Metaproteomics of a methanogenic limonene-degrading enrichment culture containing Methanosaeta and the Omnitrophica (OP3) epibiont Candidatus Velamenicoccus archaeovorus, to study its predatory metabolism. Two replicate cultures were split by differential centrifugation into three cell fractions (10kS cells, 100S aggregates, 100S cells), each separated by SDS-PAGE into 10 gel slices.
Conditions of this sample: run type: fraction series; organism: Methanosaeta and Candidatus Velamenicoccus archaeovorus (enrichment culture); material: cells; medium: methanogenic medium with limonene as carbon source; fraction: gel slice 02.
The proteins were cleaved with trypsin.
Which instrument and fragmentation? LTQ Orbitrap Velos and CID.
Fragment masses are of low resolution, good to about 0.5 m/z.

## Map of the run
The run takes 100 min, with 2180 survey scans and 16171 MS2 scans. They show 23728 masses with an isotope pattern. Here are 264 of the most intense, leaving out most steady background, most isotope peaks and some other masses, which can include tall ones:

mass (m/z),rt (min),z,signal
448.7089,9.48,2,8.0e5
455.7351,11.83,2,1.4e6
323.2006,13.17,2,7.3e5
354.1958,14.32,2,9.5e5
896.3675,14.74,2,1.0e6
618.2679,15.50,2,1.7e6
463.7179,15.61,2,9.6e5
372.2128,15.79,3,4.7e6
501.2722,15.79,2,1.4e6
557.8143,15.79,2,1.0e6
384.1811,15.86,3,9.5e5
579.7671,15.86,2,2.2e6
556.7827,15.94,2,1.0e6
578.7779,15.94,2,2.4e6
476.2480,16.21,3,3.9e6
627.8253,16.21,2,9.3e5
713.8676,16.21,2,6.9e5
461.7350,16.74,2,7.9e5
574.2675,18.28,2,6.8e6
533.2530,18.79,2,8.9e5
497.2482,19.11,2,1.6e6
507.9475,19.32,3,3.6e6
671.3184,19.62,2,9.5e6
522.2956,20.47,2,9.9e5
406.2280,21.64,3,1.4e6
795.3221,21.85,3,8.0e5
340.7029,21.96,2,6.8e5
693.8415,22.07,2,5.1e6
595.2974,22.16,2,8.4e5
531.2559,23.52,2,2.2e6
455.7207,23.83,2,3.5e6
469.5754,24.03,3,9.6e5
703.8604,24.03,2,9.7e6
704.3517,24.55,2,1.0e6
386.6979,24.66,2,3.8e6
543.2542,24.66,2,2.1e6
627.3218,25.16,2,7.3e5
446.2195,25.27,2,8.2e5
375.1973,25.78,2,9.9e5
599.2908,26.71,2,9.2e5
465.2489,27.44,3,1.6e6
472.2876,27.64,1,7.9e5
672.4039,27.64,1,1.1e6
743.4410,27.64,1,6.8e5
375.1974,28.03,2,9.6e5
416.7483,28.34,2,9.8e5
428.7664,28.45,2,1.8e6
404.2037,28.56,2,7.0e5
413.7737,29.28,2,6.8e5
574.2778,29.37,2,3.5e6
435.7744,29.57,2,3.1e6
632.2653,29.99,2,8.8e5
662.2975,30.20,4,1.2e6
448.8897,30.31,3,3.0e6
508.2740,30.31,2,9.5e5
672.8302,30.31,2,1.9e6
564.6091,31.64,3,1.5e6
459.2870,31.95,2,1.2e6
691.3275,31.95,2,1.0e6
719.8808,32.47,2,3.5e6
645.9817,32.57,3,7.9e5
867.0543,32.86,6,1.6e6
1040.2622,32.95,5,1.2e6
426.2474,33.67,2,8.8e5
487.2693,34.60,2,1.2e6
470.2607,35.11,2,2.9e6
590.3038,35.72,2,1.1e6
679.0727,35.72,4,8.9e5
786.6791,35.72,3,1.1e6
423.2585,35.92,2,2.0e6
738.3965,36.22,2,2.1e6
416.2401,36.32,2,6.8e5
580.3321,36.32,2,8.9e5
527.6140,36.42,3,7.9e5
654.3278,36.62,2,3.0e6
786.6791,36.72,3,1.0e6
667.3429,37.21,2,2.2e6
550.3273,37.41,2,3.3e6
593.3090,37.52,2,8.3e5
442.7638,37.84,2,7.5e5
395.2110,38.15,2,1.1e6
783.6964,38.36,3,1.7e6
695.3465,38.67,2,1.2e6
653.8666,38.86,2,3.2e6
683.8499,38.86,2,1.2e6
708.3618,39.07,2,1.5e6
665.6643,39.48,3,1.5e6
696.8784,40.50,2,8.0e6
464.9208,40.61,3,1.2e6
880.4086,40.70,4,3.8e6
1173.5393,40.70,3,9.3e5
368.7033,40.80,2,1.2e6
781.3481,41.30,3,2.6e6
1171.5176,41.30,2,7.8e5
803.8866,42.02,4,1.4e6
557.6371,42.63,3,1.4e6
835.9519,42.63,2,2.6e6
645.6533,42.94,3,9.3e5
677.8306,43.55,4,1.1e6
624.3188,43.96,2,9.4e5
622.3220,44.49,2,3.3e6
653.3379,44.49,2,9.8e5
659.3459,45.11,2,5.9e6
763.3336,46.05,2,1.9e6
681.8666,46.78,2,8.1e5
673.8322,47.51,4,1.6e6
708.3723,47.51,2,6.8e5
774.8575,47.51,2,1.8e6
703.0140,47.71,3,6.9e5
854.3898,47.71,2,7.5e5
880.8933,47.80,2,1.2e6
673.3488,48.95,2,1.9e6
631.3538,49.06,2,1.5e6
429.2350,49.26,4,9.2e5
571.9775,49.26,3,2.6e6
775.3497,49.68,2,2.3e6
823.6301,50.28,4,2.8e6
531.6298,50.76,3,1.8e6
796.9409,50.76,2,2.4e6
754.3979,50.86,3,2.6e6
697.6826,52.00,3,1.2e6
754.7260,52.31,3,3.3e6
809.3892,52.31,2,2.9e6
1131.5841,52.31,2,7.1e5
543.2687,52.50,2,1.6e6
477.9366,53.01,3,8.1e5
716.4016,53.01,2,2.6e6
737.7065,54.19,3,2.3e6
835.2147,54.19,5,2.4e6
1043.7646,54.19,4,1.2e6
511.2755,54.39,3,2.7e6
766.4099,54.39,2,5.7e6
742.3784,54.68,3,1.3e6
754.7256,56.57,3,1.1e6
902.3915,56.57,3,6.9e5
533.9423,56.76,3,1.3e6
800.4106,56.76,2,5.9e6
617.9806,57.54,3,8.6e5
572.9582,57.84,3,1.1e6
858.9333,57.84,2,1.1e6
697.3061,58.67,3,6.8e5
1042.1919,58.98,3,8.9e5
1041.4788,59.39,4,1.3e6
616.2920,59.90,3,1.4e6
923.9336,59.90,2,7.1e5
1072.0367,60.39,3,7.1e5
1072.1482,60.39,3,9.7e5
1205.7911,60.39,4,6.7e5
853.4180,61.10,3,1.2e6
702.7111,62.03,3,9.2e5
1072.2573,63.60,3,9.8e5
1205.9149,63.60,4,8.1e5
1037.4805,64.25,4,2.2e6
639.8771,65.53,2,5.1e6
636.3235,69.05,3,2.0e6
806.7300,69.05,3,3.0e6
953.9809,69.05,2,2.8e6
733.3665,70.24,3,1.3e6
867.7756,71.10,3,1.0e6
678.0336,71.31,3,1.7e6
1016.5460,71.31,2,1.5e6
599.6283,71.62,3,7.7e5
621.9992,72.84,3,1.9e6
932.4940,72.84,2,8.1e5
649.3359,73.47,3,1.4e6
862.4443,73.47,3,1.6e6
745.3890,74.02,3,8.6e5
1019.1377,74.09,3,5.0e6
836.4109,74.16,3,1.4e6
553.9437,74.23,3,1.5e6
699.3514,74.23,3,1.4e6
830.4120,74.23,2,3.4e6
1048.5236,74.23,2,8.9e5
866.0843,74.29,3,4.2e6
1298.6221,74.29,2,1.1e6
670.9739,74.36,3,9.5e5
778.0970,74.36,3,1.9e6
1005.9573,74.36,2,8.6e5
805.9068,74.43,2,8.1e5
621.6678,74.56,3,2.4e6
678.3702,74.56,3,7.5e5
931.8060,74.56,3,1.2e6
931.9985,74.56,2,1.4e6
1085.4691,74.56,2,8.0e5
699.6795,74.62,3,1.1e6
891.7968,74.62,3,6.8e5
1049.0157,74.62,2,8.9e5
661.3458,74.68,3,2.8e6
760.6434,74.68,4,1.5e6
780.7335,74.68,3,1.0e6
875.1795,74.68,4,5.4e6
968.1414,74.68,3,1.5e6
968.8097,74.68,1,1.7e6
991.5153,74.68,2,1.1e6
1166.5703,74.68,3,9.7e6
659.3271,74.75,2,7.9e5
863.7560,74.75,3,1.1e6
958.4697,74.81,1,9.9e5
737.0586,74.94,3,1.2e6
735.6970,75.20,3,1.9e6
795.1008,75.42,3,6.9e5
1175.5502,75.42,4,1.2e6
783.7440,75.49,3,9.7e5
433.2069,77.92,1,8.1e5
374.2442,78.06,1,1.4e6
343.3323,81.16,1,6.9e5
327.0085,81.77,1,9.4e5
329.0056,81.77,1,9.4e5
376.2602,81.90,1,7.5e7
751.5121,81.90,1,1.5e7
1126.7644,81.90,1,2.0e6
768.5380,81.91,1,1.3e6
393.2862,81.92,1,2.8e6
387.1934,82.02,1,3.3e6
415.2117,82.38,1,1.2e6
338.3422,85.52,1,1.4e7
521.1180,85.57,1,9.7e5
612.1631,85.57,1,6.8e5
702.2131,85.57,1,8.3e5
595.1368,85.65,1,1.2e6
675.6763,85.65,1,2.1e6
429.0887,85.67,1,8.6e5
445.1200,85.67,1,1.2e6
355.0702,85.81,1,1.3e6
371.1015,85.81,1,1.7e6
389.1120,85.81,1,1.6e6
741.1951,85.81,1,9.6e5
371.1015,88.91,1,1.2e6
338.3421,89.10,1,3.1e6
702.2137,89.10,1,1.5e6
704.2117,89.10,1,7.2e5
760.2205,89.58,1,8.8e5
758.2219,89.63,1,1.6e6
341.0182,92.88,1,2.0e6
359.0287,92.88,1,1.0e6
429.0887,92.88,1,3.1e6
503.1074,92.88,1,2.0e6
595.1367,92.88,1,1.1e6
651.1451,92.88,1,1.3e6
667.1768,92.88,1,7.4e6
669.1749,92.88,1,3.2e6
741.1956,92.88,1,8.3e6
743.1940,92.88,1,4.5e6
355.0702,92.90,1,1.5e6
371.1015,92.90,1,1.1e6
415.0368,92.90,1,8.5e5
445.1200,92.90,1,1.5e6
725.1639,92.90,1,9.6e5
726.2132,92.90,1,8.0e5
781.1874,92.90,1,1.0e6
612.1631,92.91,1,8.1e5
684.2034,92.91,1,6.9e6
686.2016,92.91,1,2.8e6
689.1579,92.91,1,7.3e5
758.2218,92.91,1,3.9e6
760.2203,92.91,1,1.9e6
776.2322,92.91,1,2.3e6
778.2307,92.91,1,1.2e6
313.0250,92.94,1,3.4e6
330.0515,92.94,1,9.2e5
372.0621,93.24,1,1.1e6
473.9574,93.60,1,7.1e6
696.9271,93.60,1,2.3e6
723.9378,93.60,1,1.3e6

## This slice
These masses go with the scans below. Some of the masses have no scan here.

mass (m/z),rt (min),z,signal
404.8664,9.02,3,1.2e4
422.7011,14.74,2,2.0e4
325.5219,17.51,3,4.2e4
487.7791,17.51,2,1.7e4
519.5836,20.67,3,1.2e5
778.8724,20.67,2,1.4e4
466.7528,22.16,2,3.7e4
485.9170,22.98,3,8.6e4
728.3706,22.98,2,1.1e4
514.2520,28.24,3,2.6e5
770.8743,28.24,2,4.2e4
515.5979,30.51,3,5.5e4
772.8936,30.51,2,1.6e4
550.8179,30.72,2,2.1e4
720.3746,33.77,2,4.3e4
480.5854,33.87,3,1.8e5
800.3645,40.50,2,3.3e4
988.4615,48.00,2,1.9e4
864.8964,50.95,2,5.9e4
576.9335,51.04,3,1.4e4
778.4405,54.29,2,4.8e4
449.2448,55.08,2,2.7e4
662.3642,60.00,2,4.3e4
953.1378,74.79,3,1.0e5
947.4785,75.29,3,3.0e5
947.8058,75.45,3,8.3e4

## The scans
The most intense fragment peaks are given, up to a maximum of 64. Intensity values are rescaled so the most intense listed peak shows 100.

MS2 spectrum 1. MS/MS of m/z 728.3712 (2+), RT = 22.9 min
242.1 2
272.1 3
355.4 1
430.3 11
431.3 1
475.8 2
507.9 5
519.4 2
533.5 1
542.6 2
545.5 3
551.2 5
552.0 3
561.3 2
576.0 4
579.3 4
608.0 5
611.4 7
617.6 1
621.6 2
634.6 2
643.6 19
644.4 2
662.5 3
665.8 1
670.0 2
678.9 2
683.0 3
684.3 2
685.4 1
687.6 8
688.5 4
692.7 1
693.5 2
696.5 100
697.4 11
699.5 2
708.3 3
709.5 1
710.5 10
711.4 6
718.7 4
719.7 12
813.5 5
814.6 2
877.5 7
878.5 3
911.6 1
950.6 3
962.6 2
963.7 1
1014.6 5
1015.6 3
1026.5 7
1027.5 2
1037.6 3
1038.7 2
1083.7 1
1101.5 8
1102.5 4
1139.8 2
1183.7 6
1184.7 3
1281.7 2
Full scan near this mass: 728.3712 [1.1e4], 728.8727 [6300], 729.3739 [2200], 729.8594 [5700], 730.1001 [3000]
Candidate peptides: {"AVALSHM[+15.9949]GQDLAAR": 0.99}
Peak assignments: [(430.3, "y4"), (545.5, "y5"), (877.5, "y8"), (1014.6, "y9"), (507.9, "y9²⁺"), (1101.5, "y10"), (608.0, "y11²⁺"), (643.6, "y12²⁺"), (579.3, "b6"), (1026.5, "b10"), (719.7, "precursor-H2O²⁺"), (431.3, "y4 13C"), (878.5, "y8 13C"), (1015.6, "y9 13C"), (1027.5, "b10 13C"), (1102.5, "y10 13C")]

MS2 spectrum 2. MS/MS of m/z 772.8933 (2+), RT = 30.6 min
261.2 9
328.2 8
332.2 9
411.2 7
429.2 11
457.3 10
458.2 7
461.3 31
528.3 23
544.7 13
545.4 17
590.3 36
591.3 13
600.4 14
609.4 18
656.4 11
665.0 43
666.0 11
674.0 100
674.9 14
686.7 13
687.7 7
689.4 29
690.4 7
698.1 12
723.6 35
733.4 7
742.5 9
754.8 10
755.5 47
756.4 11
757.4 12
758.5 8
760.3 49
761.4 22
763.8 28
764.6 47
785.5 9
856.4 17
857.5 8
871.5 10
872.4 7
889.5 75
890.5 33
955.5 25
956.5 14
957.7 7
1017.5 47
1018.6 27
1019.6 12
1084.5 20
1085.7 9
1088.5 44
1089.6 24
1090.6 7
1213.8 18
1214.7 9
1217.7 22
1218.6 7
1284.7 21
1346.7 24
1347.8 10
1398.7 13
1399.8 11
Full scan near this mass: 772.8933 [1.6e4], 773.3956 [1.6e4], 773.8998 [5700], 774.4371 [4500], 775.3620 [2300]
Candidate peptides: {"VVEEAKEAVEEANK": 0.99}
Peak assignments: [(261.2, "y2"), (332.2, "y3"), (461.3, "y4"), (590.3, "y5"), (689.4, "y6"), (760.3, "y7"), (889.5, "y8"), (1017.5, "y9"), (1088.5, "y10"), (544.7, "y10²⁺"), (1217.7, "y11"), (609.4, "y11²⁺"), (1346.7, "y12"), (674.0, "y12²⁺"), (723.6, "y13²⁺"), (328.2, "b3"), (457.3, "b4"), (528.3, "b5"), (656.4, "b6"), (785.5, "b7"), (856.4, "b8"), (955.5, "b9"), (1084.5, "b10"), (1284.7, "b12"), (1398.7, "b13"), (871.5, "y8-H2O"), (665.0, "y12-H2O²⁺"), (429.2, "a4"), (757.4, "a7"), (763.8, "precursor-H2O²⁺"), (591.3, "y5 13C"), (690.4, "y6 13C"), (761.4, "y7 13C"), (857.5, "b8 13C"), (890.5, "y8 13C"), (956.5, "b9 13C"), (1018.6, "y9 13C"), (1085.7, "b10 13C"), (1089.6, "y10 13C"), (1218.6, "y11 13C"), (1347.8, "y12 13C"), (1399.8, "b13 13C")]

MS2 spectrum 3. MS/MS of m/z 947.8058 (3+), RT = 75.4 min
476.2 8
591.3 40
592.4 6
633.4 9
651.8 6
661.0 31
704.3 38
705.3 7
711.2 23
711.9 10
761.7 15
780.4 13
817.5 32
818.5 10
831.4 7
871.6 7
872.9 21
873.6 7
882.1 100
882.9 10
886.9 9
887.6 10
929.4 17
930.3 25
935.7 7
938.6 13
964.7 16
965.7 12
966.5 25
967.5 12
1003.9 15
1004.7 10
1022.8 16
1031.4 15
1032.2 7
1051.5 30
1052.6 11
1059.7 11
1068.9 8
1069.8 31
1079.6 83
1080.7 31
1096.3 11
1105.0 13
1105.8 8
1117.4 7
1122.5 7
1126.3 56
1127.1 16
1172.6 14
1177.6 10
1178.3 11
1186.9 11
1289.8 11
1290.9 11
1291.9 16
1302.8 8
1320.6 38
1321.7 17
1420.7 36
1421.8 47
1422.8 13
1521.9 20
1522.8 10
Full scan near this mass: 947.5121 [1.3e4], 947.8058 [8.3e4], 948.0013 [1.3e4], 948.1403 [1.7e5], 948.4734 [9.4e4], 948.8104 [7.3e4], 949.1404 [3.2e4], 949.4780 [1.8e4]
Candidate peptides: {"IQEVYFGELPLMTPTASFIIN[+0.9840]GDER": 0.98}
Peak assignments: [(476.2, "y4"), (591.3, "y5"), (704.3, "y6"), (817.5, "y7"), (964.7, "y8"), (1051.5, "y9"), (1122.5, "y10"), (1320.6, "y12"), (661.0, "y12²⁺"), (1421.8, "y13"), (882.1, "y16²⁺"), (938.6, "y17²⁺"), (1105.0, "y20²⁺"), (1186.9, "y21²⁺"), (633.4, "b5"), (780.4, "b6"), (966.5, "b8"), (1079.6, "b9"), (1289.8, "b11"), (1420.7, "b12"), (1521.9, "b13"), (761.7, "b13²⁺"), (1069.8, "b19²⁺"), (1126.3, "b20²⁺"), (651.8, "y12-H2O²⁺"), (1022.8, "y19-H2O²⁺"), (1117.4, "b20-H2O²⁺"), (711.2, "b12²⁺ or y13²⁺"), (592.4, "y5 13C"), (705.3, "y6 13C"), (818.5, "y7 13C"), (965.7, "y8 13C"), (967.5, "b8 13C"), (1052.6, "y9 13C"), (1080.7, "b9 13C"), (1290.9, "b11 13C"), (1321.7, "y12 13C"), (1422.8, "y13 13C"), (1522.8, "b13 13C")]

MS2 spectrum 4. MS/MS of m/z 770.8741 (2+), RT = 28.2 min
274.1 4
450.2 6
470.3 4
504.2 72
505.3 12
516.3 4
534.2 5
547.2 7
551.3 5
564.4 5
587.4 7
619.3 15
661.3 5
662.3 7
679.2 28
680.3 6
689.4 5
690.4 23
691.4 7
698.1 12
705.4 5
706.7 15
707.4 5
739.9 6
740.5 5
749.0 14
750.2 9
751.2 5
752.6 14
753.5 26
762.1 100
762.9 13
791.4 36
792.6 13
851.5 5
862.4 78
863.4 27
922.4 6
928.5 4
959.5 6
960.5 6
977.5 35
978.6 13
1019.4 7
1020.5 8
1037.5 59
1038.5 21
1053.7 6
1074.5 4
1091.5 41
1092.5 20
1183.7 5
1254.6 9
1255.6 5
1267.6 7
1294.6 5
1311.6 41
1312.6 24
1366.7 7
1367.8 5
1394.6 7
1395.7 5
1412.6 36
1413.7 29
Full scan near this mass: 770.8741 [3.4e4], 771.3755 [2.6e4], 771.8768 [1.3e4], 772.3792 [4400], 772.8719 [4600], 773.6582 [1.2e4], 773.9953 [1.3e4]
Candidate peptides: {"KTGYNDATADMVVR": 0.99}
Peak assignments: [(274.1, "y2"), (504.2, "y4"), (619.3, "y5"), (690.4, "y6"), (791.4, "y7"), (862.4, "y8"), (977.5, "y9"), (1091.5, "y10"), (1254.6, "y11"), (1311.6, "y12"), (1412.6, "y13"), (706.7, "y13²⁺"), (450.2, "b4"), (564.4, "b5"), (679.2, "b6"), (851.5, "b8"), (922.4, "b9"), (1037.5, "b10"), (1267.6, "b12"), (1366.7, "b13"), (959.5, "y9-H2O"), (1074.5, "y10-NH3"), (1294.6, "y12-NH3"), (1394.6, "y13-H2O"), (547.2, "b5-NH3"), (661.3, "b6-H2O"), (662.3, "b6-NH3"), (1019.4, "b10-H2O"), (1020.5, "b10-NH3"), (762.1, "precursor-H2O²⁺"), (505.3, "y4 13C"), (680.3, "b6 13C"), (691.4, "y6 13C"), (792.6, "y7 13C"), (863.4, "y8 13C"), (978.6, "y9 13C"), (1038.5, "b10 13C"), (1092.5, "y10 13C"), (1255.6, "y11 13C"), (1312.6, "y12 13C"), (1367.8, "b13 13C"), (1395.7, "y13-H2O 13C"), (1413.7, "y13 13C")]

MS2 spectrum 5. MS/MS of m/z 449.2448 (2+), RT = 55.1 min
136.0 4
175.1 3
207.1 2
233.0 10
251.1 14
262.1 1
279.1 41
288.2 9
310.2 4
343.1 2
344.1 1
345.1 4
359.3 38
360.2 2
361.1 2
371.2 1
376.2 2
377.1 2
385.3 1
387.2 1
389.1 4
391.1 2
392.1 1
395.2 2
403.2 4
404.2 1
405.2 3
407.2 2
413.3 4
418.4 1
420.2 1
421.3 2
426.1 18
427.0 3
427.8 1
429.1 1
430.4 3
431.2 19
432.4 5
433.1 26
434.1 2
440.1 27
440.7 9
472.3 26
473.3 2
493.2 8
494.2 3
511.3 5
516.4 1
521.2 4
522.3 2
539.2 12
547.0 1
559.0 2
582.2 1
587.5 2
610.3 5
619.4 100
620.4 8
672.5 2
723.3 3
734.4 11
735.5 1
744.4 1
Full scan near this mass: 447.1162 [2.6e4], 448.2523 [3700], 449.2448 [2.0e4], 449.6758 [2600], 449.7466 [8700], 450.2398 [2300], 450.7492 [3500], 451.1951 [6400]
Candidate peptides: {"YDFLALR": 0.99}
Peak assignments: [(175.1, "y1"), (288.2, "y2"), (359.3, "y3"), (472.3, "y4"), (619.4, "y5"), (310.2, "y5²⁺"), (734.4, "y6"), (279.1, "b2"), (426.1, "b3"), (539.2, "b4"), (610.3, "b5"), (723.3, "b6"), (521.2, "b4-H2O"), (251.1, "a2"), (511.3, "a4"), (440.1, "precursor-H2O²⁺"), (360.2, "y3 13C"), (427.0, "b3 13C"), (473.3, "y4 13C"), (522.3, "b4-H2O 13C"), (620.4, "y5 13C"), (735.5, "y6 13C")]

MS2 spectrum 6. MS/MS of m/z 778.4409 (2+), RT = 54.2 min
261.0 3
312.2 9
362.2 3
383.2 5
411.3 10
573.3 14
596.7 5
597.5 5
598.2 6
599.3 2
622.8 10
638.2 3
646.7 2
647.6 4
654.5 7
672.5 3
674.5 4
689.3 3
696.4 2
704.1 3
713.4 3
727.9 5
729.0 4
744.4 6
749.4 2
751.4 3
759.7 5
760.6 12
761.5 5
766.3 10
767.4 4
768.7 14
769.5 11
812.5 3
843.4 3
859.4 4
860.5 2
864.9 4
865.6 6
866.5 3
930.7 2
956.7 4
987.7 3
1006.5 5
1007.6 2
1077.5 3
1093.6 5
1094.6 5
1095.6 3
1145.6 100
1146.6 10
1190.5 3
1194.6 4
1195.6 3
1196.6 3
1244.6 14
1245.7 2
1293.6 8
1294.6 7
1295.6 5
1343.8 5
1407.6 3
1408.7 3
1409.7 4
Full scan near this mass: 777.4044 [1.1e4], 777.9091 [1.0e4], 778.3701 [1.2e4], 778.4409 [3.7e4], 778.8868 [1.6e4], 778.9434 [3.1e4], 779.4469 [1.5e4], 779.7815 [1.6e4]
Candidate peptides: {"VLVVPTNEELMIAK": 0.99}
Peak assignments: [(1145.6, "y10"), (573.3, "y10²⁺"), (1244.6, "y11"), (622.8, "y11²⁺"), (1343.8, "y12"), (672.5, "y12²⁺"), (312.2, "b3"), (411.3, "b4"), (1094.6, "b10"), (1409.7, "b13"), (1077.5, "b10-NH3"), (383.2, "a4"), (1095.6, "b10 13C"), (1146.6, "y10 13C"), (1245.7, "y11 13C")]

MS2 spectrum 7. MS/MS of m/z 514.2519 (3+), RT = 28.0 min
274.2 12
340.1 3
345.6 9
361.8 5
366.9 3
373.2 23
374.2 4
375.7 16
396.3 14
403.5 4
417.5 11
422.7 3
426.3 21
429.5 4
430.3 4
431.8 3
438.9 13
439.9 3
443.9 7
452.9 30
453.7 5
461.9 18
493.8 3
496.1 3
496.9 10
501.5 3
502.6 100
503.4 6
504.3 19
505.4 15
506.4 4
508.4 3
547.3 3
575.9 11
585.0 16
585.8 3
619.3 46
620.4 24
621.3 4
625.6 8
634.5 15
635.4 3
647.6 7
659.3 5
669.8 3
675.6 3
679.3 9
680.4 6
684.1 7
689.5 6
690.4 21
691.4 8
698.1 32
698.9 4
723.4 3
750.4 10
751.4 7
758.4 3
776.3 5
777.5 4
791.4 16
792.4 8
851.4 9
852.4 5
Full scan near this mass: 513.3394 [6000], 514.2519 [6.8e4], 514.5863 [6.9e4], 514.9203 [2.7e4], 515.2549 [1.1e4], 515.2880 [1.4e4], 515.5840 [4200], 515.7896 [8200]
Same neutral mass as scan 4, at another charge and at about the same time. The peaks in common include scan 4's b6, b8, y2, y4, y5, y6 and y7.
Candidate peptides: {"KTGYNDATADMVVR": 0.99}
Peak assignments: [(274.2, "y2"), (373.2, "y3"), (504.3, "y4"), (619.3, "y5"), (690.4, "y6"), (791.4, "y7"), (396.3, "y7²⁺"), (431.8, "y8²⁺"), (679.3, "b6"), (750.4, "b7"), (375.7, "b7²⁺"), (851.4, "b8"), (426.3, "b8²⁺"), (461.9, "b9²⁺"), (585.0, "b11²⁺"), (634.5, "b12²⁺"), (698.1, "y13-H2O²⁺"), (547.3, "b5-NH3"), (452.9, "b9-H2O²⁺"), (575.9, "b11-H2O²⁺"), (374.2, "y3 13C"), (620.4, "y5 13C"), (691.4, "y6 13C"), (792.4, "y7 13C"), (852.4, "b8 13C")]

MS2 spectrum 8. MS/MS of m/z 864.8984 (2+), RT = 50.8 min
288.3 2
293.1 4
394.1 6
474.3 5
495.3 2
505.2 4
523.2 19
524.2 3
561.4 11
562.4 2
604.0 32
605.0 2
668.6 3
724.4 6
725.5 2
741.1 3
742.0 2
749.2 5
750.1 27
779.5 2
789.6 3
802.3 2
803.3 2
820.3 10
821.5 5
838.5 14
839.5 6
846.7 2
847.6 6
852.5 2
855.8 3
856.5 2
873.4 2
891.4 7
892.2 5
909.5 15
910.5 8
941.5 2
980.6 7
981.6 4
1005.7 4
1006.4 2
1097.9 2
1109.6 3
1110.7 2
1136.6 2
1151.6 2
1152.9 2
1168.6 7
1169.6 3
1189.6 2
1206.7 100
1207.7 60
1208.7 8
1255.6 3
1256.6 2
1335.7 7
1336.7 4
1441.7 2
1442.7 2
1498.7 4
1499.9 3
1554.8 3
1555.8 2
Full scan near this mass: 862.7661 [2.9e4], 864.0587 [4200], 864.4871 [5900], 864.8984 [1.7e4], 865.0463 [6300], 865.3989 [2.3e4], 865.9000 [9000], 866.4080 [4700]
Candidate peptides: {"TEYEPEAANYSWIR": 0.99}
Peak assignments: [(288.3, "y2"), (474.3, "y3"), (561.4, "y4"), (724.4, "y5"), (838.5, "y6"), (909.5, "y7"), (980.6, "y8"), (1109.6, "y9"), (1206.7, "y10"), (604.0, "y10²⁺"), (1335.7, "y11"), (1498.7, "y12"), (750.1, "y12²⁺"), (394.1, "b3"), (523.2, "b4"), (820.3, "b7"), (891.4, "b8"), (1168.6, "b10"), (1255.6, "b11"), (1441.7, "b12"), (1554.8, "b13"), (505.2, "b4-H2O"), (802.3, "b7-H2O"), (873.4, "b8-H2O"), (495.3, "a4"), (524.2, "b4 13C"), (562.4, "y4 13C"), (725.5, "y5 13C"), (839.5, "y6 13C"), (910.5, "y7 13C"), (981.6, "y8 13C"), (1110.7, "y9 13C"), (1169.6, "b10 13C"), (1207.7, "y10 13C"), (1256.6, "b11 13C"), (1336.7, "y11 13C"), (1442.7, "b12 13C"), (1499.9, "y12 13C"), (1555.8, "b13 13C")]

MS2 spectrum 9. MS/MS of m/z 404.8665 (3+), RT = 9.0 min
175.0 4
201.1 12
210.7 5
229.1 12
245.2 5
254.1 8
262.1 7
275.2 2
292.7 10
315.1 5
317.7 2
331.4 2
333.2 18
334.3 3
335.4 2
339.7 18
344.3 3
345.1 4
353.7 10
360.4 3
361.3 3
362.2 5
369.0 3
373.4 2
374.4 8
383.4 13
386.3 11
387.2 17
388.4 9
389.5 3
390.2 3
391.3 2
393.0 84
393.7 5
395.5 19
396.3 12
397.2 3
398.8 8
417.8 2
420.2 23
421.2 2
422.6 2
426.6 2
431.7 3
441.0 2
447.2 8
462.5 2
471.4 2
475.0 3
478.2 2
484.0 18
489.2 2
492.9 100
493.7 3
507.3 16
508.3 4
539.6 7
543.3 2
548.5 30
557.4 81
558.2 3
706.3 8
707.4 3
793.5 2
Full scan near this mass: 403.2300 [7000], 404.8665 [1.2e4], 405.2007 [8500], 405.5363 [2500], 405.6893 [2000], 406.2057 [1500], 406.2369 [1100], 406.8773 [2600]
Candidate peptides: {"VEKEGYSSASR": 0.99}
Peak assignments: [(262.1, "y2"), (333.2, "y3"), (420.2, "y4"), (507.3, "y5"), (254.1, "y5²⁺"), (492.9, "y9²⁺"), (557.4, "y10²⁺"), (229.1, "b2"), (543.3, "b5"), (706.3, "b6"), (353.7, "b6²⁺"), (484.0, "y9-H2O²⁺"), (548.5, "y10-H2O²⁺"), (201.1, "a2"), (421.2, "y4 13C"), (508.3, "y5 13C"), (707.4, "b6 13C")]

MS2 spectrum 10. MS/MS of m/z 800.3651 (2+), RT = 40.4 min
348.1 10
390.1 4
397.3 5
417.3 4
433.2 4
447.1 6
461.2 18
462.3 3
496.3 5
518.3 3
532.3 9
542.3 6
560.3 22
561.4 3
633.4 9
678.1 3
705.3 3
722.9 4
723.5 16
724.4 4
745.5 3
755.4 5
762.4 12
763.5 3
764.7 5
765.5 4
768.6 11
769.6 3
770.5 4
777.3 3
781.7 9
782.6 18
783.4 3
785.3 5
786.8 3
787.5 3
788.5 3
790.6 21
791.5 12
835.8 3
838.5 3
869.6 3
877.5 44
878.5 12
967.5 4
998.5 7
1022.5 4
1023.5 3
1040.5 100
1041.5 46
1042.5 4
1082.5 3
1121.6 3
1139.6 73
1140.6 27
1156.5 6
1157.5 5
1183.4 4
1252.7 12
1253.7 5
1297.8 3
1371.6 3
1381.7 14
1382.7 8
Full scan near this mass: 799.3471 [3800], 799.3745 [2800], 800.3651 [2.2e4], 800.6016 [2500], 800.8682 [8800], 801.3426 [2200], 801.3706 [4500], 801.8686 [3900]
Candidate peptides: {"AM[+15.9949]EIVYDEDTLER": 0.99}
Peak assignments: [(417.3, "y3"), (518.3, "y4"), (633.4, "y5"), (762.4, "y6"), (877.5, "y7"), (1040.5, "y8"), (1139.6, "y9"), (1252.7, "y10"), (1381.7, "y11"), (348.1, "b3"), (461.2, "b4"), (560.3, "b5"), (723.5, "b6"), (838.5, "b7"), (967.5, "b8"), (1082.5, "b9"), (1183.4, "b10"), (1022.5, "y8-H2O"), (1121.6, "y9-H2O"), (542.3, "b5-H2O"), (705.3, "b6-H2O"), (433.2, "a4"), (532.3, "a5"), (462.3, "b4 13C"), (561.4, "b5 13C"), (724.4, "b6 13C"), (763.5, "y6 13C"), (878.5, "y7 13C"), (1041.5, "y8 13C"), (1140.6, "y9 13C"), (1253.7, "y10 13C"), (1382.7, "y11 13C")]

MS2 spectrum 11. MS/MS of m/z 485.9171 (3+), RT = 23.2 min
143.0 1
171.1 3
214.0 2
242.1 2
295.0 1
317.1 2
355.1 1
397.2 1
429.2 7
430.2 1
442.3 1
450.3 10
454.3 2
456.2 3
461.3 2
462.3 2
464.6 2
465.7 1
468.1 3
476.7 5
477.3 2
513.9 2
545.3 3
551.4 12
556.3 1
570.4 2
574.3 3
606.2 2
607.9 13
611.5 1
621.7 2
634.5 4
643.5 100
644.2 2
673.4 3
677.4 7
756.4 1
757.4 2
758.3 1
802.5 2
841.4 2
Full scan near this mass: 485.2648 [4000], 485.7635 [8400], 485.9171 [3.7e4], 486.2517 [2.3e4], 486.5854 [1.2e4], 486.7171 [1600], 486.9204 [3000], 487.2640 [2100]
The same neutral mass as scan 1, at another charge and at about the same time. Recurring here: that scan's y5, y11²⁺ and y12²⁺.
Candidate peptides: {"AVALSHM[+15.9949]GQDLAAR": 0.99}
Peak assignments: [(317.1, "y3"), (545.3, "y5"), (673.4, "y6"), (551.4, "y10²⁺"), (607.9, "y11²⁺"), (643.5, "y12²⁺"), (462.3, "y13³⁺"), (171.1, "b2"), (456.2, "b9²⁺"), (513.9, "b10²⁺"), (570.4, "b11²⁺"), (634.5, "y12-H2O²⁺"), (214.0, "a3")]

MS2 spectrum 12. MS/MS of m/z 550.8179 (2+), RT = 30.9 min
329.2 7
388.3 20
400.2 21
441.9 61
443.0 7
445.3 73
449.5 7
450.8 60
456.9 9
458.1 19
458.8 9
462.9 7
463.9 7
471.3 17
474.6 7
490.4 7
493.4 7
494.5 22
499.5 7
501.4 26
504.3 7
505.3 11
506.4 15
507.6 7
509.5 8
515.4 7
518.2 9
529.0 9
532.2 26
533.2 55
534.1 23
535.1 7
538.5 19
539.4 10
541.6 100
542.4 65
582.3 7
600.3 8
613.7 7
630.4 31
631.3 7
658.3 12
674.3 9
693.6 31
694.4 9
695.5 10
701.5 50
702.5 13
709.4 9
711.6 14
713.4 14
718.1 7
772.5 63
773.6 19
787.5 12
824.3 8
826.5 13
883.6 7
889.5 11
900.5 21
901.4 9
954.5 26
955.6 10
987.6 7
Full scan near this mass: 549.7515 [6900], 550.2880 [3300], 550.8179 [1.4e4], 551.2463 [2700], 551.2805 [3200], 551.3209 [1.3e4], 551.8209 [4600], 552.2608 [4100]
Candidate peptides: {"LSQAAEILQK": 0.99}
Peak assignments: [(388.3, "y3"), (501.4, "y4"), (630.4, "y5"), (701.5, "y6"), (772.5, "y7"), (900.5, "y8"), (450.8, "y8²⁺"), (987.6, "y9"), (494.5, "y9²⁺"), (329.2, "b3"), (400.2, "b4"), (471.3, "b5"), (600.3, "b6"), (713.4, "b7"), (826.5, "b8"), (954.5, "b9"), (883.6, "y8-NH3"), (582.3, "b6-H2O"), (541.6, "precursor-H2O²⁺"), (631.3, "y5 13C"), (702.5, "y6 13C"), (773.6, "y7 13C"), (901.4, "y8 13C"), (955.6, "b9 13C")]

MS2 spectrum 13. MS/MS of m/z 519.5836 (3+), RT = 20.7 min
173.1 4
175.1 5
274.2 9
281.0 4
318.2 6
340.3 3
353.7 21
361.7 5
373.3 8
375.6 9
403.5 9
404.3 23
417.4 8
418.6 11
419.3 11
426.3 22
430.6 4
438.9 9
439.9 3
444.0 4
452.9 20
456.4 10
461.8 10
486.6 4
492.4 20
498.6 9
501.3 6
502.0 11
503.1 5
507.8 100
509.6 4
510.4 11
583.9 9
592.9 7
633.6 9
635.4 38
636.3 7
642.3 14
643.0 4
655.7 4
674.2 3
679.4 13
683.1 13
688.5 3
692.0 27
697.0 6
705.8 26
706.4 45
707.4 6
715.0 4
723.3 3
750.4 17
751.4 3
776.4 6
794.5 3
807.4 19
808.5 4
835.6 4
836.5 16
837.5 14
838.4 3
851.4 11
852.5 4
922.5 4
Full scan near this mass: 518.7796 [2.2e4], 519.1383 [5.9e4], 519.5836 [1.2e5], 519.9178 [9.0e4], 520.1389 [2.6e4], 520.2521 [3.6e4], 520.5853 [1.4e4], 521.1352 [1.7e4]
Compared with scan 7, this peptide measures about 16.00 Da heavier. Shared peaks include that scan's b6, b7, b7²⁺, b8, b8²⁺, b9²⁺, y2 and y3. Moved by the same mass, divided by the ion's charge: scan 7's b11²⁺ to 592.9, b12²⁺ to 642.3, y5 to 635.4, y6 to 706.4, y7 to 807.4.
Candidate peptides: {"KTGYNDATADM[+15.9949]VVR": 0.99}
Peak assignments: [(175.1, "y1"), (274.2, "y2"), (373.3, "y3"), (635.4, "y5"), (318.2, "y5²⁺"), (706.4, "y6"), (353.7, "y6²⁺"), (807.4, "y7"), (404.3, "y7²⁺"), (715.0, "y13²⁺"), (679.4, "b6"), (340.3, "b6²⁺"), (750.4, "b7"), (375.6, "b7²⁺"), (851.4, "b8"), (426.3, "b8²⁺"), (922.5, "b9"), (461.8, "b9²⁺"), (592.9, "b11²⁺"), (642.3, "b12²⁺"), (692.0, "b13²⁺"), (417.4, "b8-H2O²⁺"), (452.9, "b9-H2O²⁺"), (510.4, "b10-H2O²⁺"), (583.9, "b11-H2O²⁺"), (633.6, "b12-H2O²⁺"), (683.1, "b13-H2O²⁺"), (636.3, "y5 13C"), (707.4, "y6 13C"), (751.4, "b7 13C"), (808.5, "y7 13C"), (852.5, "b8 13C")]

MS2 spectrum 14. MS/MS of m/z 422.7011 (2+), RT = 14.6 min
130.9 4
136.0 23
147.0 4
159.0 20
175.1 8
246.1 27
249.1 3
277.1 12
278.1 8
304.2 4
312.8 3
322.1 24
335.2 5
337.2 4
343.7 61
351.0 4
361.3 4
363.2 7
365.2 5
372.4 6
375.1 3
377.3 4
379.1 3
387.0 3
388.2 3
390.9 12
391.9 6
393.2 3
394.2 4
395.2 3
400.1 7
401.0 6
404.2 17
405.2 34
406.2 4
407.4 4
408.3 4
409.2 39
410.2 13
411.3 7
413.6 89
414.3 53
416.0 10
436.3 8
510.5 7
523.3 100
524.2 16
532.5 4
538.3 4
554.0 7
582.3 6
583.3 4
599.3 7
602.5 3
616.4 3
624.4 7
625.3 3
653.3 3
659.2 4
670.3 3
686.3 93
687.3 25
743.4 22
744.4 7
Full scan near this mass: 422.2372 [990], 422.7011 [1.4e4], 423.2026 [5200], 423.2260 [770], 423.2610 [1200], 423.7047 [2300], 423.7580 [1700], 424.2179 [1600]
Candidate peptides: {"TGYNYAR": 0.99}
Peak assignments: [(175.1, "y1"), (246.1, "y2"), (409.2, "y3"), (523.3, "y4"), (686.3, "y5"), (343.7, "y5²⁺"), (743.4, "y6"), (159.0, "b2"), (322.1, "b3"), (436.3, "b4"), (599.3, "b5"), (670.3, "b6"), (304.2, "b3-H2O"), (582.3, "b5-NH3"), (653.3, "b6-NH3"), (413.6, "precursor-H2O²⁺"), (136.0, "immonium Y"), (410.2, "y3 13C"), (524.2, "y4 13C"), (687.3, "y5 13C"), (744.4, "y6 13C")]

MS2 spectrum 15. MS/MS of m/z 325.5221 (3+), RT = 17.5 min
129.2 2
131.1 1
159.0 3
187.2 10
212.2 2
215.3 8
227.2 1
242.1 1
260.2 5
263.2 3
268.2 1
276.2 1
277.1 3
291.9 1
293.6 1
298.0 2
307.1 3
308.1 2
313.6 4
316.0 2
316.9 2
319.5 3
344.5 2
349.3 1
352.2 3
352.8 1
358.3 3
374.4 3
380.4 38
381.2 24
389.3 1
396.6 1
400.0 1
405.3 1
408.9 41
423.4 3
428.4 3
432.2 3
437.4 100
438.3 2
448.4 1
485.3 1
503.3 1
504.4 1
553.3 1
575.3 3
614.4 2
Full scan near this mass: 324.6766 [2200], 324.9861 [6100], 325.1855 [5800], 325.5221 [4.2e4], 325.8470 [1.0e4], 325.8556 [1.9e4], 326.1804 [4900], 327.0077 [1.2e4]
Candidate peptides: {"TGLKADELK": 0.99}
Peak assignments: [(260.2, "y2"), (575.3, "y5"), (352.2, "y6²⁺"), (408.9, "y7²⁺"), (437.4, "y8²⁺"), (159.0, "b2"), (358.3, "b7²⁺"), (129.2, "y1-H2O")]

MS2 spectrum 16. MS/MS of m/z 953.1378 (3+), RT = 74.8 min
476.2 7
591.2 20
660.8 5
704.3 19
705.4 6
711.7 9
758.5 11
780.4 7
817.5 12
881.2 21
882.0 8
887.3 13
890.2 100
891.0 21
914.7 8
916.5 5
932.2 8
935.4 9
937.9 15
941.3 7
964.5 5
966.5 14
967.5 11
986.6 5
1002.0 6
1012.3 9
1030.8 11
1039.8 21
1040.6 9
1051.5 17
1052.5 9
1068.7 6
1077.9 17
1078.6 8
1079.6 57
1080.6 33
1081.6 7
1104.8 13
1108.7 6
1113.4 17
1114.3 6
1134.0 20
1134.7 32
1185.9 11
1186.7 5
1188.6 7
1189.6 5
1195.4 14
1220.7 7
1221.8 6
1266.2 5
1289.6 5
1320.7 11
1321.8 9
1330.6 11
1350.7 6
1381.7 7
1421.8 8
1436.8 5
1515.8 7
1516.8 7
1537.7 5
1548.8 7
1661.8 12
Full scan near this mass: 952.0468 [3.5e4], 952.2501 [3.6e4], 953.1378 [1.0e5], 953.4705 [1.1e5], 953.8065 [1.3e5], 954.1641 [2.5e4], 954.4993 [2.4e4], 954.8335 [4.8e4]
Relative to scan 3, this peptide measures about 16.00 Da heavier. The peaks in common include that scan's y5, y6, y7, y8, y9, y12, y12²⁺ and y13. Moved by the same mass, divided by the ion's charge: that scan's b12 to 1436.8, b13 to 1537.7, b19²⁺ to 1077.9, b20²⁺ to 1134.0, y16²⁺ to 890.2.
Candidate peptides: {"IQEVYFGELPLM[+15.9949]TPTASFIIN[+0.9840]GDER": 0.98}
Peak assignments: [(476.2, "y4"), (591.2, "y5"), (704.3, "y6"), (817.5, "y7"), (964.5, "y8"), (1051.5, "y9"), (1320.7, "y12"), (660.8, "y12²⁺"), (1421.8, "y13"), (711.7, "y13²⁺"), (890.2, "y16²⁺"), (1039.8, "y19²⁺"), (1113.4, "y20²⁺"), (780.4, "b6"), (966.5, "b8"), (1079.6, "b9"), (1289.6, "b11"), (1436.8, "b12"), (1537.7, "b13"), (1077.9, "b19²⁺"), (1134.0, "b20²⁺"), (1030.8, "y19-H2O²⁺"), (1012.3, "b18-H2O²⁺"), (1068.7, "b19-H2O²⁺"), (705.4, "y6 13C"), (1052.5, "y9 13C"), (1080.6, "b9 13C"), (1321.8, "y12 13C")]

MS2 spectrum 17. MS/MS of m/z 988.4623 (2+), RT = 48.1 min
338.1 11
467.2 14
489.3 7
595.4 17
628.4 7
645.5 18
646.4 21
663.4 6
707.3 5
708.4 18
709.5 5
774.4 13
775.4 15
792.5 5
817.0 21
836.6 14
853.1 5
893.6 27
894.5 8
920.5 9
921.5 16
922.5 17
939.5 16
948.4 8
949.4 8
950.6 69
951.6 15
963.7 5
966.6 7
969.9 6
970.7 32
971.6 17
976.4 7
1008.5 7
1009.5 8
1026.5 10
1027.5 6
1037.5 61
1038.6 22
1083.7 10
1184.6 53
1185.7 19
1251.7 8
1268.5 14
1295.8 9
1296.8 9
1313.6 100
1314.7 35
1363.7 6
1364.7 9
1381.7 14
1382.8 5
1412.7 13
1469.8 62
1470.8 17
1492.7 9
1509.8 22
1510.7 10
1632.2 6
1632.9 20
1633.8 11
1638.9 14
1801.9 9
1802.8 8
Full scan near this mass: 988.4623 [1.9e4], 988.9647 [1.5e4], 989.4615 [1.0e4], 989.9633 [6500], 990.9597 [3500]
Candidate peptides: {"GNTAYGVEFSGGQLQEYR": 0.99}
Peak assignments: [(338.1, "y2"), (467.2, "y3"), (595.4, "y4"), (708.4, "y5"), (836.6, "y6"), (893.6, "y7"), (950.6, "y8"), (1037.5, "y9"), (1184.6, "y10"), (1313.6, "y11"), (1412.7, "y12"), (1469.8, "y13"), (1632.9, "y14"), (817.0, "y14²⁺"), (663.4, "b7"), (792.5, "b8"), (939.5, "b9"), (1026.5, "b10"), (1083.7, "b11"), (1268.5, "b13"), (1381.7, "b14"), (1509.8, "b15"), (1638.9, "b16"), (1801.9, "b17"), (489.3, "b5-H2O"), (645.5, "b7-H2O"), (646.4, "b7-NH3"), (774.4, "b8-H2O"), (775.4, "b8-NH3"), (921.5, "b9-H2O"), (922.5, "b9-NH3"), (1008.5, "b10-H2O"), (1009.5, "b10-NH3"), (1251.7, "b13-NH3"), (1363.7, "b14-H2O"), (1364.7, "b14-NH3"), (1492.7, "b15-NH3"), (709.5, "y5 13C"), (894.5, "y7 13C"), (951.6, "y8 13C"), (1027.5, "b10 13C"), (1038.6, "y9 13C"), (1185.7, "y10 13C"), (1314.7, "y11 13C"), (1382.8, "b14 13C"), (1470.8, "y13 13C"), (1510.7, "b15 13C"), (1633.8, "y14 13C"), (1802.8, "b17 13C")]

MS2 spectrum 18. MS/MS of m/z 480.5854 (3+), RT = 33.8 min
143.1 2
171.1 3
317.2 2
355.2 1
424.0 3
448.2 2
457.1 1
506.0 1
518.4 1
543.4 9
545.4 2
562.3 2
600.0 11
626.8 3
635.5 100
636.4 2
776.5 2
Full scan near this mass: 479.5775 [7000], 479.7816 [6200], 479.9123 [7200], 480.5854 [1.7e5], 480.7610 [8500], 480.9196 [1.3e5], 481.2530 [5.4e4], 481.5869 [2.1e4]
Against scan 11, this peptide measures about 16.00 Da lighter. Shared peaks include scan 11's b2 and y3. Shifted by that mass, divided by the ion's charge: that scan's y10²⁺ to 543.4, y11²⁺ to 600.0, y12²⁺ to 635.5.
Candidate peptides: {"AVALSHMGQDLAAR": 0.90}
Peak assignments: [(317.2, "y3"), (543.4, "y10²⁺"), (600.0, "y11²⁺"), (635.5, "y12²⁺"), (171.1, "b2")]

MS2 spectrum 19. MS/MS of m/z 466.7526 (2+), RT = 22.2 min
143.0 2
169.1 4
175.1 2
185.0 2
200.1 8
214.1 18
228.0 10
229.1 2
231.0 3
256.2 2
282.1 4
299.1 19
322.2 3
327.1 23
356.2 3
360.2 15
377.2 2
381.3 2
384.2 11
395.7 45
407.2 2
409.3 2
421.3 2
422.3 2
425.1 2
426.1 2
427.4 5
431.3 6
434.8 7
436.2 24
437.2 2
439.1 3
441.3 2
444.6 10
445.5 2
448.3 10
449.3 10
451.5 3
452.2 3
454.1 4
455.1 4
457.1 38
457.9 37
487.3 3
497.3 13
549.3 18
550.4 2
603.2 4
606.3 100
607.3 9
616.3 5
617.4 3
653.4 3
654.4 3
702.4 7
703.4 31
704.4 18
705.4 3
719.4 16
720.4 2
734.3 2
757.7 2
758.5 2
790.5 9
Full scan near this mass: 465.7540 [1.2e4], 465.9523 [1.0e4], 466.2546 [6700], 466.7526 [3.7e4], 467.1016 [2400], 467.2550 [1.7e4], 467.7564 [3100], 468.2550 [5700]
Candidate peptides: {"AAALGLNM[+15.9949]R": 0.99}
Peak assignments: [(175.1, "y1"), (322.2, "y2"), (436.2, "y3"), (549.3, "y4"), (606.3, "y5"), (719.4, "y6"), (360.2, "y6²⁺"), (790.5, "y7"), (395.7, "y7²⁺"), (431.3, "y8²⁺"), (143.0, "b2"), (214.1, "b3"), (327.1, "b4"), (384.2, "b5"), (497.3, "b6"), (702.4, "y6-NH3"), (356.2, "a5"), (437.2, "y3 13C"), (550.4, "y4 13C"), (607.3, "y5 13C"), (720.4, "y6 13C")]

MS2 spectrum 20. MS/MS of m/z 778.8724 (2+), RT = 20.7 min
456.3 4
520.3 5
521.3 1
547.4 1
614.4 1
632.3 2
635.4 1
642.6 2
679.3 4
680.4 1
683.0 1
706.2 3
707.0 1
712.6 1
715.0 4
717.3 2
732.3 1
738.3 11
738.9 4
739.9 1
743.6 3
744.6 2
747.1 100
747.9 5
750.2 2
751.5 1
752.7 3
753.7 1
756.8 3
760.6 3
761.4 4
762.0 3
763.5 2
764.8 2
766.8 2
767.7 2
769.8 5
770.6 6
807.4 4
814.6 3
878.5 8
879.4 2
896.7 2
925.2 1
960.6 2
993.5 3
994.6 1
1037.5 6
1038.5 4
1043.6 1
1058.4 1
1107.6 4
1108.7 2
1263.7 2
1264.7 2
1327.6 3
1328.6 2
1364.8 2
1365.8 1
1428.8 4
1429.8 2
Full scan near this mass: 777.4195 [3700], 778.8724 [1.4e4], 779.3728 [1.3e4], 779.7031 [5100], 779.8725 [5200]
The same neutral mass as scan 13, in a different charge state and at about the same time. The peaks in common include scan 13's b6, y5, y7 and y13²⁺.
Candidate peptides: {"KTGYNDATADM[+15.9949]VVR": 0.99}
Peak assignments: [(520.3, "y4"), (635.4, "y5"), (807.4, "y7"), (878.5, "y8"), (993.5, "y9"), (1107.6, "y10"), (1327.6, "y12"), (1428.8, "y13"), (715.0, "y13²⁺"), (679.3, "b6"), (1037.5, "b10"), (521.3, "y4 13C"), (680.4, "b6 13C"), (879.4, "y8 13C"), (994.6, "y9 13C"), (1038.5, "b10 13C"), (1108.7, "y10 13C"), (1328.6, "y12 13C"), (1429.8, "y13 13C")]

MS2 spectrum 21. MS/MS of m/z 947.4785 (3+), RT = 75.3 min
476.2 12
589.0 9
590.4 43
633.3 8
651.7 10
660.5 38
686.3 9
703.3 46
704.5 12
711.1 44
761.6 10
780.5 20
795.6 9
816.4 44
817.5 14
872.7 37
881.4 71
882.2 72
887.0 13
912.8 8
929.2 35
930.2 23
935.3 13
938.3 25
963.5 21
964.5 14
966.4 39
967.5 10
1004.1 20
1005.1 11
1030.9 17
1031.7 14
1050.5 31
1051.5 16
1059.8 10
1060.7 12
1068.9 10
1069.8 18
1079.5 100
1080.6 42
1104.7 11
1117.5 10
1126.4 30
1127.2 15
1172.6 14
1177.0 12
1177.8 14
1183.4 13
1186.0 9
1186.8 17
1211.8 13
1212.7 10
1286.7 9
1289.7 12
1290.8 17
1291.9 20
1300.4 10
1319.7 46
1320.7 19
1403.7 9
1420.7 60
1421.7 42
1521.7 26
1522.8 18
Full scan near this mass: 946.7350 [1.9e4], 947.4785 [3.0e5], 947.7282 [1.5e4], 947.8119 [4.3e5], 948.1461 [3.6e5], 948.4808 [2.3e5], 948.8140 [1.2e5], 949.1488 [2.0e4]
Against scan 3, the neutral mass is about 0.98 Da lighter. Recurring here: that scan's b11, b13, b13²⁺, b19²⁺, b20²⁺, y4, y12²⁺ and y20²⁺.
Candidate peptides: {"IQEVYFGELPLMTPTASFIINGDER": 0.99}
Peak assignments: [(476.2, "y4"), (590.4, "y5"), (703.3, "y6"), (816.4, "y7"), (963.5, "y8"), (1050.5, "y9"), (1319.7, "y12"), (660.5, "y12²⁺"), (881.4, "y16²⁺"), (1030.9, "y19²⁺"), (1104.7, "y20²⁺"), (1186.0, "y21²⁺"), (1300.4, "y23²⁺"), (633.3, "b5"), (780.5, "b6"), (966.4, "b8"), (1079.5, "b9"), (1289.7, "b11"), (1521.7, "b13"), (761.6, "b13²⁺"), (1069.8, "b19²⁺"), (1126.4, "b20²⁺"), (1183.4, "b21²⁺"), (1211.8, "b22²⁺"), (686.3, "y6-NH3"), (887.0, "b16-H2O²⁺"), (1004.1, "b18-H2O²⁺"), (1060.7, "b19-H2O²⁺"), (711.1, "y13²⁺ or b12²⁺"), (1403.7, "y13-NH3 or b12-NH3"), (1420.7, "y13 or b12"), (704.5, "y6 13C"), (817.5, "y7 13C"), (964.5, "y8 13C"), (967.5, "b8 13C"), (1080.6, "b9 13C"), (1320.7, "y12 13C"), (1522.8, "b13 13C")]

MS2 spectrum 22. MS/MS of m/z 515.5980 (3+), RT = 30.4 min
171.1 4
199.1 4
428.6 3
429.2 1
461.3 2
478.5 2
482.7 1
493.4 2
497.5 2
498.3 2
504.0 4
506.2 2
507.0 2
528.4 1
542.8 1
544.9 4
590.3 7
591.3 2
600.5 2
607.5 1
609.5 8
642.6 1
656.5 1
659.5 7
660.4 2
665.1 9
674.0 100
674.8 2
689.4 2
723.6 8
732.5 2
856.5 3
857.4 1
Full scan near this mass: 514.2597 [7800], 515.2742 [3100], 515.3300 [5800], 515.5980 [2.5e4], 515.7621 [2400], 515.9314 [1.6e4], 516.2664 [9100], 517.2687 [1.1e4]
The same neutral mass as scan 2, at another charge and at about the same time. The peaks in common include that scan's b8, y5, y10²⁺, y11²⁺, y12²⁺ and y13²⁺.
Candidate peptides: {"VVEEAKEAVEEANK": 0.99}
Peak assignments: [(590.3, "y5"), (544.9, "y10²⁺"), (609.5, "y11²⁺"), (674.0, "y12²⁺"), (723.6, "y13²⁺"), (199.1, "b2"), (856.5, "b8"), (478.5, "b9²⁺"), (665.1, "y12-H2O²⁺"), (591.3, "y5 13C"), (857.4, "b8 13C")]

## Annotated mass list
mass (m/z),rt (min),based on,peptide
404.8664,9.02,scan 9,VEKEGYSSASR
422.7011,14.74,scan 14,TGYNYAR
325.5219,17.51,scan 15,TGLKADELK
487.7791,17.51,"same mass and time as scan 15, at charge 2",TGLKADELK
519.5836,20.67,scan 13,KTGYNDATADM[+15.9949]VVR
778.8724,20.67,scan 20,KTGYNDATADM[+15.9949]VVR
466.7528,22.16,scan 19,AAALGLNM[+15.9949]R
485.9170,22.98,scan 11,AVALSHM[+15.9949]GQDLAAR
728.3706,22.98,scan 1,AVALSHM[+15.9949]GQDLAAR
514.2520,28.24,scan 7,KTGYNDATADMVVR
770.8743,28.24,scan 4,KTGYNDATADMVVR
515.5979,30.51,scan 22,VVEEAKEAVEEANK
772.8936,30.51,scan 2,VVEEAKEAVEEANK
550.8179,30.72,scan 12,LSQAAEILQK
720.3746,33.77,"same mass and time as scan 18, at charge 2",AVALSHMGQDLAAR
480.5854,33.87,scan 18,AVALSHMGQDLAAR
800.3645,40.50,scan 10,AM[+15.9949]EIVYDEDTLER
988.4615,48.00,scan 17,GNTAYGVEFSGGQLQEYR
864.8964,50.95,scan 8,TEYEPEAANYSWIR
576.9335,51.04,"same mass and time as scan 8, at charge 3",TEYEPEAANYSWIR
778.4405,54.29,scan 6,VLVVPTNEELMIAK
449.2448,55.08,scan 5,YDFLALR
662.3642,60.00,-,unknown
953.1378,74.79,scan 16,IQEVYFGELPLM[+15.9949]TPTASFIIN[+0.9840]GDER
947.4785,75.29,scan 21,IQEVYFGELPLMTPTASFIINGDER
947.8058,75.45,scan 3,IQEVYFGELPLMTPTASFIIN[+0.9840]GDER